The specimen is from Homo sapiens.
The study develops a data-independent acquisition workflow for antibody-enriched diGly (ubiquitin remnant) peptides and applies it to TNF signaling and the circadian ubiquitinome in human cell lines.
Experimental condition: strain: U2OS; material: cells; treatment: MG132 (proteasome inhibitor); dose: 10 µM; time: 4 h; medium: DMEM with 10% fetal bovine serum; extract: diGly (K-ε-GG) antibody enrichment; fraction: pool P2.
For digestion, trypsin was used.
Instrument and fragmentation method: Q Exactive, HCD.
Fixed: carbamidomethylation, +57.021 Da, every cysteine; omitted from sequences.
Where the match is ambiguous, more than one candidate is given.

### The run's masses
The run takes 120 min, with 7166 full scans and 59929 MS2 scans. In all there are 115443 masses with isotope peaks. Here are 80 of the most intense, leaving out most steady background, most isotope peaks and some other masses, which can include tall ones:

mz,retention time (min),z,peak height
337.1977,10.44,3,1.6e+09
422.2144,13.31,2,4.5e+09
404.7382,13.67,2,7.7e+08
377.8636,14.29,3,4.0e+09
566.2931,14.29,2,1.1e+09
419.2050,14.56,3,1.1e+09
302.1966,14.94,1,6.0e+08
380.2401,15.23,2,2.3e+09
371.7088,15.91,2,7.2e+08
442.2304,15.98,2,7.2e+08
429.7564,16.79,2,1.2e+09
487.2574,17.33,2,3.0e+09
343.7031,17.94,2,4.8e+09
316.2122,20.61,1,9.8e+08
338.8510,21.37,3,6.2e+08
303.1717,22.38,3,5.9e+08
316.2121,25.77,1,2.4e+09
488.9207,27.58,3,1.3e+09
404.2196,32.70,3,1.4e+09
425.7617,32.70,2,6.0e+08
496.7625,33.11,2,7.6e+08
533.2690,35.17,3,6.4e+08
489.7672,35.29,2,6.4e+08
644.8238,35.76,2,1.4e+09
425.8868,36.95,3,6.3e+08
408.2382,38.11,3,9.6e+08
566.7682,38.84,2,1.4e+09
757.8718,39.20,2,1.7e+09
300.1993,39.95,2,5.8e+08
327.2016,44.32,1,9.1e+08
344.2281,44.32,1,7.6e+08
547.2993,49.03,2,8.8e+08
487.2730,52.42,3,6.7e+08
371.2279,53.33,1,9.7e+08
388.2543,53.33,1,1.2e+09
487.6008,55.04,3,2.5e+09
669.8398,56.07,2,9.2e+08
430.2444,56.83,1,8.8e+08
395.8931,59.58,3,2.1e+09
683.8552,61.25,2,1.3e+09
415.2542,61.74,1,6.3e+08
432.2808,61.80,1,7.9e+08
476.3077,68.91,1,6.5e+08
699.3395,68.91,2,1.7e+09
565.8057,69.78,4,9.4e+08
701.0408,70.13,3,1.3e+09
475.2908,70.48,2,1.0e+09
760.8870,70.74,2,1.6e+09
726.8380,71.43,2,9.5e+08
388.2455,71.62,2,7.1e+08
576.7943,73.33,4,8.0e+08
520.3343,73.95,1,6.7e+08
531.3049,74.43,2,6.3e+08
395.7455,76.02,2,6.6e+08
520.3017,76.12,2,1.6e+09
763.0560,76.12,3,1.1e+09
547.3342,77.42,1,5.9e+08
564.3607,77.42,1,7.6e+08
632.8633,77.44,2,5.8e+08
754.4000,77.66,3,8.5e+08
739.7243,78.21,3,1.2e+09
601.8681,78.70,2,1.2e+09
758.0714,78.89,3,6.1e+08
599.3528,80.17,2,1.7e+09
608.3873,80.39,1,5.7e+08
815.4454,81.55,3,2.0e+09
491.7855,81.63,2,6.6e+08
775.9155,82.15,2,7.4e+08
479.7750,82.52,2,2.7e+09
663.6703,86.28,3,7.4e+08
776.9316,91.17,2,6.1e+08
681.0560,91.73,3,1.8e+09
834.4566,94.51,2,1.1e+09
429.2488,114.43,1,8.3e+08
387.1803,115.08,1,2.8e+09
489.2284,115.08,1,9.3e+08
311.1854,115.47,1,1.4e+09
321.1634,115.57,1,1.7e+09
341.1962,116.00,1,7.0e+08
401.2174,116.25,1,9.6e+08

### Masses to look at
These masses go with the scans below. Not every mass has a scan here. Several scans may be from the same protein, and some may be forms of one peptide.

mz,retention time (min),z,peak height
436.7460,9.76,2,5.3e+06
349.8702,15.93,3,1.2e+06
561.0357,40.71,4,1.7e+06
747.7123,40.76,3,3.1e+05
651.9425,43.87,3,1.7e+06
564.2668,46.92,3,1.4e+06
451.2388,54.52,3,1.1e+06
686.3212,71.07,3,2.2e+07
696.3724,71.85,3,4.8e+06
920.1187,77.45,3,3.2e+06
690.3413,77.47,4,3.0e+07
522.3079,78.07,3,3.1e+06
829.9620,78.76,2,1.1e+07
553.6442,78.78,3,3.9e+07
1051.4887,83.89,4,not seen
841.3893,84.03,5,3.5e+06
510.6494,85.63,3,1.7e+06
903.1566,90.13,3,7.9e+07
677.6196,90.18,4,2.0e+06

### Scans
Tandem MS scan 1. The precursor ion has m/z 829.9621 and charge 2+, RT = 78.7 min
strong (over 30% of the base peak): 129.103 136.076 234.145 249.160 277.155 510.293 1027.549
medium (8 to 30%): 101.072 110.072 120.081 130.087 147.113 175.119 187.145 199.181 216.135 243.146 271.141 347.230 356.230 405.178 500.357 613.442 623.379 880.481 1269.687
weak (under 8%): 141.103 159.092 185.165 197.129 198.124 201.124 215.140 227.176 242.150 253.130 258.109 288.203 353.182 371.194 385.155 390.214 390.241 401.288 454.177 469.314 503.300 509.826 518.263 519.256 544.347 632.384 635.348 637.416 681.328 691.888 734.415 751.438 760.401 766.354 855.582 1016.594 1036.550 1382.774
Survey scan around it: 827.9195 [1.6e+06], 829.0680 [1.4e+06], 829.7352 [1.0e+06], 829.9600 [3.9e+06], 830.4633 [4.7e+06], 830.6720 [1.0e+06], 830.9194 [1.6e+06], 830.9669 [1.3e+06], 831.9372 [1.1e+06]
Call: YLLK[GG]FEQIYLSK
Assignment confidence: 99%
Identified fragments:
- immonium Q, 101.072
- immonium F, 120.081
- y1-H2O, 129.103
- y1-NH3, 130.087
- immonium Y, 136.076
- y1, 147.113
- int. LL-CO, 199.181
- int. LS, 201.124
- y2-H2O, 216.135
- int. LL, 227.176
- y2, 234.145
- int. QI, 242.150
- a2, 249.160
- int. EQ, 258.109
- b2, 277.155
- y3, 347.230
- int. EQI-H2O, 353.182
- int. LK[GG], 356.230
- int. EQI, 371.194
- int. K[GG]F, 390.214
- b3, 390.241
- int. FEQ, 405.178
- int. LLK[GG], 469.314
- int. LK[GG]F, 503.300
- y4, 510.293
- int. FEQI, 518.263
- int. K[GG]FE, 519.256
- y5, 623.379
- b4, 632.384
- y9++, 635.348
- y10++, 691.888
- y6-NH3, 734.415
- y6, 751.438
- y7, 880.481
- y8, 1027.549
- b7, 1036.550
- y9, 1269.687
- y10, 1382.774

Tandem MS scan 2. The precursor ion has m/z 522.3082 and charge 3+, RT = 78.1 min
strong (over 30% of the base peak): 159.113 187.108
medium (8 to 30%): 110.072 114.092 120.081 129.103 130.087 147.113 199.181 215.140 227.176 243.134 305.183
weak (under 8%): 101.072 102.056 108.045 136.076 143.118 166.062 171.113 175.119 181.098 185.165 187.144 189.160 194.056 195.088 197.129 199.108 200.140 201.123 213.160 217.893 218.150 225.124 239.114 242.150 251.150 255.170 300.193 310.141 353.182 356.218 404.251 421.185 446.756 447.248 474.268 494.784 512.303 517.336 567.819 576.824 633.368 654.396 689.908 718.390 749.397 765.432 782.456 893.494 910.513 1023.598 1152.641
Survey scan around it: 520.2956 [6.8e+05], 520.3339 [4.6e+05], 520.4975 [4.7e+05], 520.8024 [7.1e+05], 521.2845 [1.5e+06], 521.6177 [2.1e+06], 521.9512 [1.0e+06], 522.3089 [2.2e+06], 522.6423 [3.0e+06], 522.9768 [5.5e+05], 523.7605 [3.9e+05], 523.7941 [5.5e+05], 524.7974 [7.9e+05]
Call: SVLLELQQHLVSAK
Assignment confidence: 99%
Identified fragments:
- immonium Q, 101.072
- immonium E, 102.056
- immonium H, 110.072
- y1-H2O, 129.103
- y1-NH3, 130.087
- y1, 147.113
- a2, 159.113
- int. VL-CO, 185.165
- b2, 187.108
- int. LL-CO, 199.181
- y2-H2O, 200.140
- y2-NH3, 201.123
- int. VL, 213.160
- int. LE-CO, 215.140
- y2, 218.150
- int. LE-H2O, 225.124
- int. LL, 227.176
- int. LQ, 242.150
- int. LE, 243.134
- int. HL, 251.150
- b3, 300.193
- y3, 305.183
- int. LLE, 356.218
- y4, 404.251
- y8-H2O++, 446.756
- y8-NH3++, 447.248
- y9++, 512.303
- y5, 517.336
- y10-H2O++, 567.819
- y10++, 576.824
- y11++, 633.368
- y6, 654.396
- y12++, 689.908
- y7-NH3, 765.432
- y7, 782.456
- y8, 910.513
- y9, 1023.598
- y10, 1152.641

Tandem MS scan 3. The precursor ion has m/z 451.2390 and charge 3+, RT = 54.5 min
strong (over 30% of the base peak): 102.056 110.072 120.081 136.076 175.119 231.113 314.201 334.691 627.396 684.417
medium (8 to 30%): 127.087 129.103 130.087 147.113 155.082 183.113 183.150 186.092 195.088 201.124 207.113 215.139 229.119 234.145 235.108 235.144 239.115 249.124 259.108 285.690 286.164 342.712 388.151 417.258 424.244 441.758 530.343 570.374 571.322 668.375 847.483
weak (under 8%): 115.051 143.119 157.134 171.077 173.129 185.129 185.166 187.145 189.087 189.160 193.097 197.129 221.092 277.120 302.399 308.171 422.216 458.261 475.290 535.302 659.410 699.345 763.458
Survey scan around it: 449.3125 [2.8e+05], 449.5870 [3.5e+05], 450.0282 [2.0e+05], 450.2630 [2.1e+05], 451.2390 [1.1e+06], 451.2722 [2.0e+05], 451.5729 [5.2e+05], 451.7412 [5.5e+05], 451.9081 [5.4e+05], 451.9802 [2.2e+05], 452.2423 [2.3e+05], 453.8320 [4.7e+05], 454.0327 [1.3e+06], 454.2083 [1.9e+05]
Call: EFEVYGPIK[GG]R
Assignment confidence: 99%
Identified fragments:
- a1, 102.056
- immonium F, 120.081
- int. GP-CO, 127.087
- immonium Y, 136.076
- int. GP, 155.082
- y1, 175.119
- int. YG-CO, 193.097
- int. EV-CO, 201.124
- int. YG, 221.092
- int. EV, 229.119
- a2, 249.124
- b2-H2O, 259.108
- b2, 277.120
- y4++, 314.201
- y5++, 342.712
- b3-H2O, 388.151
- y2, 417.258
- y6++, 424.244
- y3, 530.343
- y4, 627.396
- y5, 684.417
- y6, 847.483

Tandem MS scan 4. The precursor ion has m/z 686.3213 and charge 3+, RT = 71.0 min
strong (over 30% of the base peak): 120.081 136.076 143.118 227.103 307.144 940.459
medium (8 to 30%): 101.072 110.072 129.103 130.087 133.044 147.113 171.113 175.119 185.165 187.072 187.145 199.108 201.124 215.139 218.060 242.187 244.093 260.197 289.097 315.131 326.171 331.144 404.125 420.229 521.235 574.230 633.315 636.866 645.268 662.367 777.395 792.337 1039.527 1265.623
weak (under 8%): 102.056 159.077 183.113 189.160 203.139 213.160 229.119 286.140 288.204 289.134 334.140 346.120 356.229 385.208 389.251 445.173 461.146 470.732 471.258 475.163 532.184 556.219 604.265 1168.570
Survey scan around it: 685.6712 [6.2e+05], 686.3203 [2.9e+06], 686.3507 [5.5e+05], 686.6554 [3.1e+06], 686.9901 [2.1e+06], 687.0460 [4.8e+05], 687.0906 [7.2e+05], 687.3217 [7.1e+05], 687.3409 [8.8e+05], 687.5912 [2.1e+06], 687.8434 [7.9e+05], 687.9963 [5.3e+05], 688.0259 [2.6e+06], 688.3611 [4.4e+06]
Call: LGCQDAFPEVYDK[GG]ICK
Assignment confidence: 99%
Identified fragments:
- immonium Q, 101.072
- immonium E, 102.056
- immonium F, 120.081
- y1-H2O, 129.103
- y1-NH3, 130.087
- immonium C(cam), 133.044
- immonium Y, 136.076
- a2, 143.118
- y1, 147.113
- int. DA-CO, 159.077
- b2, 171.113
- int. DA, 187.072
- int. PE-CO, 199.108
- int. EV-CO, 201.124
- int. GC, 218.060
- int. PE, 227.103
- int. EV, 229.119
- int. QD, 244.093
- int. CQ, 289.097
- y2-H2O, 289.134
- y2, 307.144
- int. QDA, 315.131
- int. PEV, 326.171
- b3, 331.144
- int. DAF, 334.140
- int. GCQ, 346.120
- int. K[GG]I, 356.229
- int. CQD, 404.125
- y3, 420.229
- int. GCQD, 461.146
- y6++, 470.732
- int. DK[GG]I, 471.258
- int. CQDA, 475.163
- int. YDK[GG], 521.235
- b5-H2O, 556.219
- b5, 574.230
- int. PEVYD, 604.265
- y9++, 633.315
- b6, 645.268
- y4, 662.367
- y5, 777.395
- b7, 792.337
- y6, 940.459
- y7, 1039.527
- y8, 1168.570
- y9, 1265.623

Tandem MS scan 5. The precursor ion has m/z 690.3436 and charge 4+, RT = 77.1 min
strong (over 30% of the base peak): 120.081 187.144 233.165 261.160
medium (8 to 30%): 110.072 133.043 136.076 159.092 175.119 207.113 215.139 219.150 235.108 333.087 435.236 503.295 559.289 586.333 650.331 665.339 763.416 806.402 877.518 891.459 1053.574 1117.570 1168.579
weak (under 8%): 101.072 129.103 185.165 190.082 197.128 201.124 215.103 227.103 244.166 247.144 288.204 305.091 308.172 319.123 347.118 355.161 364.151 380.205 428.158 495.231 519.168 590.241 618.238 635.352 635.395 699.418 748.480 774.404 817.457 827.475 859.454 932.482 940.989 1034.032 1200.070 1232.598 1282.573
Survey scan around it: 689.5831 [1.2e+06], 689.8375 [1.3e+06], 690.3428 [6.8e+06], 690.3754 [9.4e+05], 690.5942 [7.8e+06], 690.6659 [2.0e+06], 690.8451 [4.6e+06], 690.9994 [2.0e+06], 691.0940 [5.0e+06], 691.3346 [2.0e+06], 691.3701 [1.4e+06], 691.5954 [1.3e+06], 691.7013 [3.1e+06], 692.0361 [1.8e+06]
Call: IFVN[Deamidated]GCWVGIHK[GG]DPEQLM[Oxidation]NTLR
Assignment confidence: 90%
Identified fragments:
- immonium Q, 101.072
- immonium H, 110.072
- immonium F, 120.081
- immonium C(cam), 133.043
- immonium W, 159.092
- y1, 175.119
- int. TL-CO, 187.144
- int. TL-H2O, 197.128
- int. VN[Deamidated], 215.103
- int. TL, 215.139
- int. FV-CO, 219.150
- int. PE, 227.103
- a2, 233.165
- int. FV, 247.144
- b2, 261.160
- y2, 288.204
- int. GIH, 308.172
- int. CW-CO, 319.123
- int. N[Deamidated]GC, 333.087
- int. CW, 347.118
- int. PEQ, 355.161
- int. HK[GG], 380.205
- int. HK[GG]D, 495.231
- y4, 503.295
- int. N[Deamidated]GCW, 519.168
- y9++, 559.289
- y5-CH4SO, 586.333
- y5, 650.331
- y6-CH4SO, 699.418
- y6, 763.416
- y12-CH4SO++, 774.404
- y12++, 806.402
- y7-CH4SO, 827.475
- y15-NH3++, 932.482
- y15++, 940.989
- y16++, 1034.032
- y9-CH4SO, 1053.574
- y9, 1117.570
- y19++, 1200.070
- y10, 1232.598

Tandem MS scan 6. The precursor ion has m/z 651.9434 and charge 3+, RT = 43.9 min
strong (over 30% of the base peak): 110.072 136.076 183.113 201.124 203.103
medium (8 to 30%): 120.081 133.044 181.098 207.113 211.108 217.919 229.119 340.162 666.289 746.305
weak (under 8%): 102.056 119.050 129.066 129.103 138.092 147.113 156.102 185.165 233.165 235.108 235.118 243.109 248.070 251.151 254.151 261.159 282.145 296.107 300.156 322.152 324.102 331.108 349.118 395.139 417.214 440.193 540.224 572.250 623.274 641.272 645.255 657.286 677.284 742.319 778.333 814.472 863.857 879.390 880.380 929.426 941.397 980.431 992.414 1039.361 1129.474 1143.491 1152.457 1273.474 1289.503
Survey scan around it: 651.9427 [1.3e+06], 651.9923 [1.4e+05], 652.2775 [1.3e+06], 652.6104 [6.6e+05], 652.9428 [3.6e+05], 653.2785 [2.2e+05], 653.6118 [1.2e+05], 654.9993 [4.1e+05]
Call: EVAYCSTYTHCEIHPS
Assignment confidence: 99%
Identified fragments:
- a1, 102.056
- immonium H, 110.072
- immonium C(cam), 133.044
- immonium Y, 136.076
- a2, 201.124
- y2, 203.103
- int. AY-CO, 207.113
- b2-H2O, 211.108
- b2, 229.119
- int. AY, 235.108
- int. HP, 235.118
- int. CS, 248.070
- int. IH, 251.151
- b3-H2O, 282.145
- int. YC-CO, 296.107
- b3, 300.156
- y3-H2O, 322.152
- int. YC, 324.102
- int. CST-H2O, 331.108
- y3, 340.162
- int. CST, 349.118
- int. AYC, 395.139
- y7++, 440.193
- int. HCEI, 540.224
- y9++, 572.250
- y11-H2O++, 657.286
- y11++, 666.289
- y6, 742.319
- y12++, 746.305
- y8, 980.431
- y9, 1143.491

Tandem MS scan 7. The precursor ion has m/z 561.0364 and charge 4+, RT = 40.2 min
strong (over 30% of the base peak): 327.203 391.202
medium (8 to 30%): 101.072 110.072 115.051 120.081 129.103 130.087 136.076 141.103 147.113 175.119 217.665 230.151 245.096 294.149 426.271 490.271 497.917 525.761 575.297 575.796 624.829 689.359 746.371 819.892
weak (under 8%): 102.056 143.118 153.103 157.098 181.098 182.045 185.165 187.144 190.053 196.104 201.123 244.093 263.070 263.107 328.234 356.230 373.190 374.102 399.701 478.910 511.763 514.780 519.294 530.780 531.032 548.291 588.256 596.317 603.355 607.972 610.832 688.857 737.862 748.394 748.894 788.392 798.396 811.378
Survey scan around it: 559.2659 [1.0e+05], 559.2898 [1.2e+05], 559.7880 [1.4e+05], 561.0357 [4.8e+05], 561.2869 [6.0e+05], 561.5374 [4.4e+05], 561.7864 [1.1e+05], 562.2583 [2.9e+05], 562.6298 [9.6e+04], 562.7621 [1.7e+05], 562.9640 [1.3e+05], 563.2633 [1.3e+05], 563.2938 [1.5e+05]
Call: K[GG]LYEQHHVVQDM[Oxidation]LVPM[Oxidation]K
Assignment confidence: 99%
Identified fragments:
- immonium Q, 101.072
- immonium E, 102.056
- immonium H, 110.072
- y1-H2O, 129.103
- y1-NH3, 130.087
- immonium Y, 136.076
- y1, 147.113
- y3++, 196.104
- y2-CH4SO, 230.151
- int. QD, 244.093
- int. PM[Oxidation], 245.096
- int. DM[Oxidation], 263.070
- y2, 294.149
- y3-CH4SO, 327.203
- a2, 328.234
- b2, 356.230
- y3-H2O, 373.190
- y3, 391.202
- y4-CH4SO, 426.271
- y4, 490.271
- b11+++, 497.917
- b3, 519.294
- b7++, 525.761
- b8++, 575.297
- b8++ 13C, 575.796
- y5, 603.355
- b9++, 624.829
- b10++, 688.857
- b11-NH3++, 737.862
- b11++, 746.371
- y13-H2O++, 788.392
- b12-NH3++, 811.378
- b12++, 819.892

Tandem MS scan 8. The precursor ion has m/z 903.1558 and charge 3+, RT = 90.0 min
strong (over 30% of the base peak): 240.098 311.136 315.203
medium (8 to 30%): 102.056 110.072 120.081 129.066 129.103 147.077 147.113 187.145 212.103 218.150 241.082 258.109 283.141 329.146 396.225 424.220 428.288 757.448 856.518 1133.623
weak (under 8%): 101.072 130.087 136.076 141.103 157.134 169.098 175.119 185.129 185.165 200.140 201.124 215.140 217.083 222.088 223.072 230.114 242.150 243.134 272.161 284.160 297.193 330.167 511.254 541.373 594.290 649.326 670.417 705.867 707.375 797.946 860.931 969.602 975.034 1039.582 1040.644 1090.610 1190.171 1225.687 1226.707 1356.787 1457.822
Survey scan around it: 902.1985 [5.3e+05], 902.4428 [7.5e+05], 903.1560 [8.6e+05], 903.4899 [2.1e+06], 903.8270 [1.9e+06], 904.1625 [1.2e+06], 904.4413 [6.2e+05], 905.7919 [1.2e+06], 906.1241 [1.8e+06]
Call: EQALSTLQLEHTSTQALVSELLPAK
Assignment confidence: 99%
Identified fragments:
- immonium Q, 101.072
- a1, 102.056
- immonium H, 110.072
- y1-H2O, 129.103
- y1-NH3, 130.087
- int. PA-CO, 141.103
- y1, 147.113
- int. AL-CO, 157.134
- int. PA, 169.098
- int. AL, 185.129
- int. TL-CO, 187.145
- y2-H2O, 200.140
- y2-NH3, 201.124
- int. TL, 215.140
- int. SE, 217.083
- y2, 218.150
- a2, 230.114
- b2-H2O, 240.098
- b2-NH3, 241.082
- int. LQ, 242.150
- int. LE, 243.134
- b2, 258.109
- int. ALS, 272.161
- y3-H2O, 297.193
- b3-H2O, 311.136
- y3, 315.203
- b3, 329.146
- int. SEL, 330.167
- b4-H2O, 424.220
- y4, 428.288
- b5-H2O, 511.254
- y5, 541.373
- y6, 670.417
- y7, 757.448
- y15++, 797.946
- y8, 856.518
- b16-H2O++, 860.931
- y9, 969.602
- y19++, 1039.582
- y10, 1040.644
- y21++, 1133.623
- y22++, 1190.171
- y23++, 1225.687
- y13, 1356.787
- y14, 1457.822

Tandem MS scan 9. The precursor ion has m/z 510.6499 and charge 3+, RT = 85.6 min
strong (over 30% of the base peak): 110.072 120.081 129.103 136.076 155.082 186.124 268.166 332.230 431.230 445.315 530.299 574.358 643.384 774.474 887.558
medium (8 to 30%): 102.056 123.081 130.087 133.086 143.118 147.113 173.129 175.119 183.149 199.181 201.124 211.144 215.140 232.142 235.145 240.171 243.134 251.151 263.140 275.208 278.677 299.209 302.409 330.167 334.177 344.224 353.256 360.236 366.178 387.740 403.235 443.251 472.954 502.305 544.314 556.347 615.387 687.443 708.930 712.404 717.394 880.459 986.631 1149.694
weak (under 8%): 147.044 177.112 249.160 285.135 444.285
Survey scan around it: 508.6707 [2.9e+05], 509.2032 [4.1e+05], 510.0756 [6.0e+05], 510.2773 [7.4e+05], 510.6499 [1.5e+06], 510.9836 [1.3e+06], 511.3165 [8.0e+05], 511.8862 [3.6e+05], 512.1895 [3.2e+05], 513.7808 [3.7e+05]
Call: unknown

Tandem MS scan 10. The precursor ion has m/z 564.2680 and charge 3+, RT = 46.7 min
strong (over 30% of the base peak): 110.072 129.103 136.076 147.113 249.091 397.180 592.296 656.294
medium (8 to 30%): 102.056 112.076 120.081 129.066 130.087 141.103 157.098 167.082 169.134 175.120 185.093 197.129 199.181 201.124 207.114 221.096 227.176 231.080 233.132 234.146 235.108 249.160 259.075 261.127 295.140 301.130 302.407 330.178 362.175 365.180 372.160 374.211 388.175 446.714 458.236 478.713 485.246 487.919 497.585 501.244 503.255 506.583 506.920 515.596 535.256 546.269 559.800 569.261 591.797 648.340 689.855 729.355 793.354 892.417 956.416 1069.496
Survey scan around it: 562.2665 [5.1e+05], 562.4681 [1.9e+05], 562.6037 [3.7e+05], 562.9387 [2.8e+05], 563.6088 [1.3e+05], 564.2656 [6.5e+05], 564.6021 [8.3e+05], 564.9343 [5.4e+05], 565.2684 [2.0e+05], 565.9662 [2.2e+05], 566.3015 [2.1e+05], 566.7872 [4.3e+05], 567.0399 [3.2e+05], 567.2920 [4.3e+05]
Call: MTM[Dioxidation]LLLYHSTM[Oxidation]SSK
Assignment confidence: 65%
Next best: M[Dioxidation]TMLLLYHSTM[Oxidation]SSK (20%)
The doubt is over which residue is modified.
Identified fragments (top candidate):
- immonium H, 110.072
- y1-H2O, 129.103
- y1-NH3, 130.087
- immonium Y, 136.076
- y1, 147.113
- y2, 234.146
- y7-CH4SO++, 365.180
- y7-H2O++, 388.175
- y7++, 397.180
- y8-CH4SO++, 446.714
- y8++, 478.713
- int. LYHS, 501.244
- y9-CH4SO++, 503.255
- y9++, 535.256
- y10-CH4SO++, 559.800
- y5, 569.261
- y10++, 591.797
- y6-CH4SO, 592.296
- y11++, 648.340
- y6, 656.294
- y7-CH4SO, 729.355
- y7, 793.354
- y8-CH4SO, 892.417
- y8, 956.416
- y9, 1069.496

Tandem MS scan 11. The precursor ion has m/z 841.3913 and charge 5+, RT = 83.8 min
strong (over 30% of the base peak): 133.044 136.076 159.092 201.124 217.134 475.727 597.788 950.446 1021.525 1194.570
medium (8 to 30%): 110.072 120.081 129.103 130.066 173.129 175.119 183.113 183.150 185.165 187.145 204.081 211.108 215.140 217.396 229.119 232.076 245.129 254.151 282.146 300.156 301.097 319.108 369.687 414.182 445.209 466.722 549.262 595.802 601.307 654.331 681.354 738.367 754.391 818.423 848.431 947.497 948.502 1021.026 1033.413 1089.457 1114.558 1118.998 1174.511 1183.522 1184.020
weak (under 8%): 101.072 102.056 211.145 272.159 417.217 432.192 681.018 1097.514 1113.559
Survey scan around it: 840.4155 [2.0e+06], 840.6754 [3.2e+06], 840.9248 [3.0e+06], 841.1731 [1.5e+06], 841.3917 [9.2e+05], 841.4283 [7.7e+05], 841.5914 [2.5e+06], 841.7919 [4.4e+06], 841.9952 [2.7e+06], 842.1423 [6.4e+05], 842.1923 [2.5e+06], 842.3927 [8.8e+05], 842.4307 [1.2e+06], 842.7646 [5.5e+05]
Call: EVAYCSTYTHCEIHPSM[Oxidation]ILGVCASIIPFPDHNQSPR
Assignment confidence: 90%
Identified fragments:
- immonium Q, 101.072
- a1, 102.056
- immonium H, 110.072
- immonium F, 120.081
- immonium C(cam), 133.044
- immonium Y, 136.076
- y1, 175.119
- int. IP-CO, 183.150
- a2, 201.124
- int. CA-CO, 204.081
- b2-H2O, 211.108
- int. IP, 211.145
- int. PF-CO, 217.134
- b2, 229.119
- int. CA, 232.076
- int. PF, 245.129
- a3, 272.159
- b3-H2O, 282.146
- b3, 300.156
- int. CAS-H2O, 301.097
- int. CAS, 319.108
- y6++, 369.687
- int. CASI, 432.192
- b4-H2O, 445.209
- y8-H2O++, 466.722
- y8++, 475.727
- y9++, 549.262
- y10++, 597.788
- y5, 601.307
- y11++, 654.331
- y6, 738.367
- y13++, 754.391
- y8, 950.446
- b18-H2O++, 1089.457
- y9, 1097.514
- b20-H2O++, 1174.511
- b20++, 1183.522
- b20++ 13C, 1184.020
- y10, 1194.570

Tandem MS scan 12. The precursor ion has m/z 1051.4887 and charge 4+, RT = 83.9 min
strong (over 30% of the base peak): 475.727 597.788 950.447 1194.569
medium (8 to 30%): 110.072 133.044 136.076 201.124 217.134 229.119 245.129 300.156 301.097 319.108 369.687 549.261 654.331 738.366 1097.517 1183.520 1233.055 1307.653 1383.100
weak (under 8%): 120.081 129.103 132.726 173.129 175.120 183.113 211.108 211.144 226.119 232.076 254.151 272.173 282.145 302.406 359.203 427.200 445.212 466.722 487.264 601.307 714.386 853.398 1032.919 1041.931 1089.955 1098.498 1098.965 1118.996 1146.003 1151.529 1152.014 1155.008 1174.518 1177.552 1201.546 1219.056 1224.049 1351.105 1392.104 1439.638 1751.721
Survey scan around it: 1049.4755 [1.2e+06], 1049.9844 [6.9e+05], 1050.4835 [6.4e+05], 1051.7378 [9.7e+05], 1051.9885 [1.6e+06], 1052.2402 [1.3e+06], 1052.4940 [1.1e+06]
Same neutral mass as scan 11, at another charge and at about the same time. Shared peaks include scan 11's y6++, y8, y8++, y9, y9++, y10, y10++ and y11++.
Call: EVAYCSTYTHCEIHPSM[Oxidation]ILGVCASIIPFPDHNQSPR
Assignment confidence: 99%
Identified fragments:
- immonium H, 110.072
- immonium F, 120.081
- immonium C(cam), 133.044
- immonium Y, 136.076
- y1, 175.120
- a2, 201.124
- b2-H2O, 211.108
- int. IP, 211.144
- int. PF-CO, 217.134
- b2, 229.119
- int. CA, 232.076
- int. PF, 245.129
- y2, 272.173
- b3-H2O, 282.145
- b3, 300.156
- int. CAS-H2O, 301.097
- int. CAS, 319.108
- y3, 359.203
- y6++, 369.687
- y7++, 427.200
- b4-H2O, 445.212
- y8-H2O++, 466.722
- y8++, 475.727
- y4, 487.264
- y9++, 549.261
- y10++, 597.788
- y5, 601.307
- y11++, 654.331
- y6, 738.366
- y7, 853.398
- y8, 950.447
- b17-H2O++, 1032.919
- b17++, 1041.931
- y9, 1097.517
- b19-H2O++, 1146.003
- b19++, 1155.008
- b20-H2O++, 1174.518
- y10-NH3, 1177.552
- b20++, 1183.520
- y10, 1194.569
- b31+++, 1201.546
- b21-H2O++, 1224.049
- b21++, 1233.055
- y11, 1307.653
- b24-H2O++, 1383.100
- b24++, 1392.104
- b25-H2O++, 1439.638
- b14, 1751.721

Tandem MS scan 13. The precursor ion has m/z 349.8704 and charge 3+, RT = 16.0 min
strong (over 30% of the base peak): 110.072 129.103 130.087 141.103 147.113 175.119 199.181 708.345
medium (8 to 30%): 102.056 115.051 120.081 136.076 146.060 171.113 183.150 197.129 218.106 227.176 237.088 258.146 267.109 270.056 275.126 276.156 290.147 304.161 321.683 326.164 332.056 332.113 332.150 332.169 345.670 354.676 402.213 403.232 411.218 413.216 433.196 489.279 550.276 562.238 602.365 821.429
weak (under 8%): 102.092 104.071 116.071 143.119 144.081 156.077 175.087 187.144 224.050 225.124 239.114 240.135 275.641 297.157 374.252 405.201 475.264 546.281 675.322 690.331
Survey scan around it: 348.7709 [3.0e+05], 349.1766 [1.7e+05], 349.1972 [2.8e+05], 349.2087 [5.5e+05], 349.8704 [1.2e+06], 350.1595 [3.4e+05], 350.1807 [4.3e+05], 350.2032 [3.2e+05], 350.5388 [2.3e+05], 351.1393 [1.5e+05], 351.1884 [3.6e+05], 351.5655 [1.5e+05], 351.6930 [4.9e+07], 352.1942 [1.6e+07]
Call: IILGTHHEK
Assignment confidence: 99%
Identified fragments:
- immonium E, 102.056
- immonium H, 110.072
- y1-H2O, 129.103
- y1-NH3, 130.087
- int. LG-CO, 143.119
- y1, 147.113
- int. LG, 171.113
- a2, 199.181
- b2, 227.176
- int. TH, 239.114
- y2-H2O, 258.146
- int. HE, 267.109
- int. HH, 275.126
- y4++, 275.641
- y2, 276.156
- y5++, 326.164
- y6-H2O++, 345.670
- y6++, 354.676
- y7-H2O++, 402.213
- y7++, 411.218
- y3, 413.216
- int. GTHH, 433.196
- y4, 550.276
- y6-H2O, 690.331
- y6, 708.345
- y7, 821.429

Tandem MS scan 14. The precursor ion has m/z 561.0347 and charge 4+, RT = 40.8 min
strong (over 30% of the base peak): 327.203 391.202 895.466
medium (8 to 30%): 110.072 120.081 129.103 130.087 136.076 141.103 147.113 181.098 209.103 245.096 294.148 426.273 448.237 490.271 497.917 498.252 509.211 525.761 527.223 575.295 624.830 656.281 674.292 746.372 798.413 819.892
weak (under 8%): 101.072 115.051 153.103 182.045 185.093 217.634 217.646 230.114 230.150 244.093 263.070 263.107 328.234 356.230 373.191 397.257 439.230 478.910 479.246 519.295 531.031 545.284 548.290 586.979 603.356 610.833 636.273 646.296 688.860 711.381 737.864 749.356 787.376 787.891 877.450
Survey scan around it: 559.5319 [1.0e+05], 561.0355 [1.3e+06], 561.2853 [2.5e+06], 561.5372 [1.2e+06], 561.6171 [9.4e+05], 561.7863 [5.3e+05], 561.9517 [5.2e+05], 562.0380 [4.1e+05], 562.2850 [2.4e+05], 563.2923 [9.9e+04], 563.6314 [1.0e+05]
Same precursor as scan 7. The peaks in common include that scan's b11++, b11+++, b12++, y1, y2, y3, y4 and y5.
Call: K[GG]LYEQHHVVQDM[Oxidation]LVPM[Oxidation]K
Assignment confidence: 99%
Identified fragments:
- immonium Q, 101.072
- immonium H, 110.072
- y1-H2O, 129.103
- y1-NH3, 130.087
- immonium Y, 136.076
- y1, 147.113
- y2-CH4SO, 230.150
- int. QD, 244.093
- int. PM[Oxidation], 245.096
- int. DM[Oxidation], 263.070
- y2, 294.148
- y3-CH4SO, 327.203
- a2, 328.234
- b2, 356.230
- y3-H2O, 373.191
- y3, 391.202
- y4-CH4SO, 426.273
- y4, 490.271
- b11+++, 497.917
- b11+++ 13C, 498.252
- b3, 519.295
- b7++, 525.761
- b8++, 575.295
- y5, 603.356
- b9++, 624.830
- b10++, 688.860
- b11-NH3++, 737.864
- b11++, 746.372
- b12++, 819.892

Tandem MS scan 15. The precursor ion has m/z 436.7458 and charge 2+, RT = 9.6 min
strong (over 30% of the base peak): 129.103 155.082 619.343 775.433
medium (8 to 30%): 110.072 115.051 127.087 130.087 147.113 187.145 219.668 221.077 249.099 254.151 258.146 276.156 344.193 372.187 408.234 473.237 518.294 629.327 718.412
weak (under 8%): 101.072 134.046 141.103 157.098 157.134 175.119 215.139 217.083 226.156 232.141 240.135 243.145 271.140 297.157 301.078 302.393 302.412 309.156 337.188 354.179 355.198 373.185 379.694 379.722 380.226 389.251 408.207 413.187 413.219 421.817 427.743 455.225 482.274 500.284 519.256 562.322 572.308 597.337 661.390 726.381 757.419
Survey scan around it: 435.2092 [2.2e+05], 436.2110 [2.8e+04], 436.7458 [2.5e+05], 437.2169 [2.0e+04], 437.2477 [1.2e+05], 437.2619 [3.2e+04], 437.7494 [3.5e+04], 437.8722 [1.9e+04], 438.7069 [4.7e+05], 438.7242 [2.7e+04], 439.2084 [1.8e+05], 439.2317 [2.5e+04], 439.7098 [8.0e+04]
Call: PGVTK[GG]EK
Assignment confidence: 99%
Identified fragments:
- a2, 127.087
- y1-H2O, 129.103
- y1-NH3, 130.087
- y1, 147.113
- b2, 155.082
- int. GV, 157.098
- a3, 226.156
- b3, 254.151
- y2-H2O, 258.146
- y2, 276.156
- b4-H2O, 337.188
- int. TK[GG], 344.193
- int. K[GG]E-H2O, 354.179
- b4, 355.198
- int. K[GG]E, 372.187
- precursor-H2O++, 427.743
- int. TK[GG]E-H2O, 455.225
- int. TK[GG]E, 473.237
- y3-H2O, 500.284
- y3, 518.294
- int. VTK[GG]E, 572.308
- b5, 597.337
- y4, 619.343
- y5, 718.412
- b6, 726.381
- y6-H2O, 757.419
- y6, 775.433

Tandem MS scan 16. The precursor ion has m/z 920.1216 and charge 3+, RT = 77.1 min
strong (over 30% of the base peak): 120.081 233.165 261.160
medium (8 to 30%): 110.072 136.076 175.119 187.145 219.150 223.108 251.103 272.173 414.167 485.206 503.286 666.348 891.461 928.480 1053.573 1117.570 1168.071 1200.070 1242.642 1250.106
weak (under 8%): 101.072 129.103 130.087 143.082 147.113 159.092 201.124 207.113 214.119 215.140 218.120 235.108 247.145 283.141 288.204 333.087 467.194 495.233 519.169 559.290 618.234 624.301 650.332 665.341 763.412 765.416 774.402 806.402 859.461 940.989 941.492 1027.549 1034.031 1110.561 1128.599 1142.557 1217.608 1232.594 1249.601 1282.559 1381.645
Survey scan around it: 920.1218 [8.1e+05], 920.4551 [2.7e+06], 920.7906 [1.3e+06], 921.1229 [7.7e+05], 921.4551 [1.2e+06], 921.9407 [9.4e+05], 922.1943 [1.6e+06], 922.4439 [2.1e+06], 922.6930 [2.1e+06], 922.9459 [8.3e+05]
The same neutral mass as scan 5, in a different charge state and at about the same time. Shared peaks include that scan's y6, y9, y9++, y10, y12++, y15++, y16++ and y19++.
Call: IFVN[Deamidated]GCWVGIHK[GG]DPEQLM[Oxidation]NTLR
Assignment confidence: 90%
Identified fragments:
- immonium Q, 101.072
- immonium H, 110.072
- immonium F, 120.081
- immonium W, 159.092
- y1, 175.119
- int. TL-CO, 187.145
- int. TL, 215.140
- int. FV-CO, 219.150
- a2, 233.165
- int. FV, 247.145
- b2, 261.160
- y2, 288.204
- int. N[Deamidated]GC, 333.087
- int. HK[GG]D, 495.233
- int. N[Deamidated]GCW, 519.169
- y9++, 559.290
- y5, 650.332
- y6, 763.412
- y12-CH4SO++, 774.402
- y12++, 806.402
- y15++, 940.989
- y15++ 13C, 941.492
- y16++, 1034.031
- y9-CH4SO, 1053.573
- y18-CH4SO++, 1110.561
- y9, 1117.570
- y18++, 1142.557
- y19-CH4SO++, 1168.071
- y19++, 1200.070
- y20-CH4SO++, 1217.608
- y10, 1232.594
- y20++, 1249.601
- y20++ 13C, 1250.106

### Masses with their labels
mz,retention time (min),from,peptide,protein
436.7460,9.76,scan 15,PGVTK[GG]EK,POLR2B
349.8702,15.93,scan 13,IILGTHHEK,HIP1R
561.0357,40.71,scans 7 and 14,K[GG]LYEQHHVVQDM[Oxidation]LVPM[Oxidation]K,DHCR24
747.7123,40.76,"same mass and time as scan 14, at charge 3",K[GG]LYEQHHVVQDM[Oxidation]LVPM[Oxidation]K,DHCR24
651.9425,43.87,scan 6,EVAYCSTYTHCEIHPS,POLR2B
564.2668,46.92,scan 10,MTM[Dioxidation]LLLYHSTM[Oxidation]SSK (site uncertain),NUMA1
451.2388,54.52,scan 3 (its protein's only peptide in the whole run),EFEVYGPIK[GG]R,SNRNP70 (rests on one peptide)
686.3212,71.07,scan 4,LGCQDAFPEVYDK[GG]ICK,DHCR24
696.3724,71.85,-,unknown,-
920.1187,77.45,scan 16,IFVN[Deamidated]GCWVGIHK[GG]DPEQLM[Oxidation]NTLR,POLR2B
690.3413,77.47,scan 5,IFVN[Deamidated]GCWVGIHK[GG]DPEQLM[Oxidation]NTLR,POLR2B
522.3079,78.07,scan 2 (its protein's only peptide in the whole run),SVLLELQQHLVSAK,CREB3L2 (rests on one peptide)
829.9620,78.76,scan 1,YLLK[GG]FEQIYLSK,POLR2B
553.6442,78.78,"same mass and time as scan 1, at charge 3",YLLK[GG]FEQIYLSK,POLR2B
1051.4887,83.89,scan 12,EVAYCSTYTHCEIHPSM[Oxidation]ILGVCASIIPFPDHNQSPR,POLR2B
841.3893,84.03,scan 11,EVAYCSTYTHCEIHPSM[Oxidation]ILGVCASIIPFPDHNQSPR,POLR2B
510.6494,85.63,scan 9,unknown,-
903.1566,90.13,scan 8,EQALSTLQLEHTSTQALVSELLPAK,NUMA1
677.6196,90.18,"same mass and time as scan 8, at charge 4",EQALSTLQLEHTSTQALVSELLPAK,NUMA1

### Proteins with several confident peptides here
- Scans 1, 5, 6, 11, 12, 15 and 16: 5 peptides of DNA-directed RNA polymerase II subunit RPB2 (POLR2B, P30876). These scans cover residues 84-95, 328-334, 567-588 and 686-721 of its 1174 residues.
- Scans 4, 7 and 14: 2 peptides of Delta(24)-sterol reductase (DHCR24, Q15392). These scans cover residues 376-392 and 497-512 of its 516 residues.
- Scans 8 and 10: 2 peptides of Nuclear mitotic apparatus protein 1 (NUMA1, Q14980). These scans cover residues 98-111 and 1340-1364 of its 2115 residues.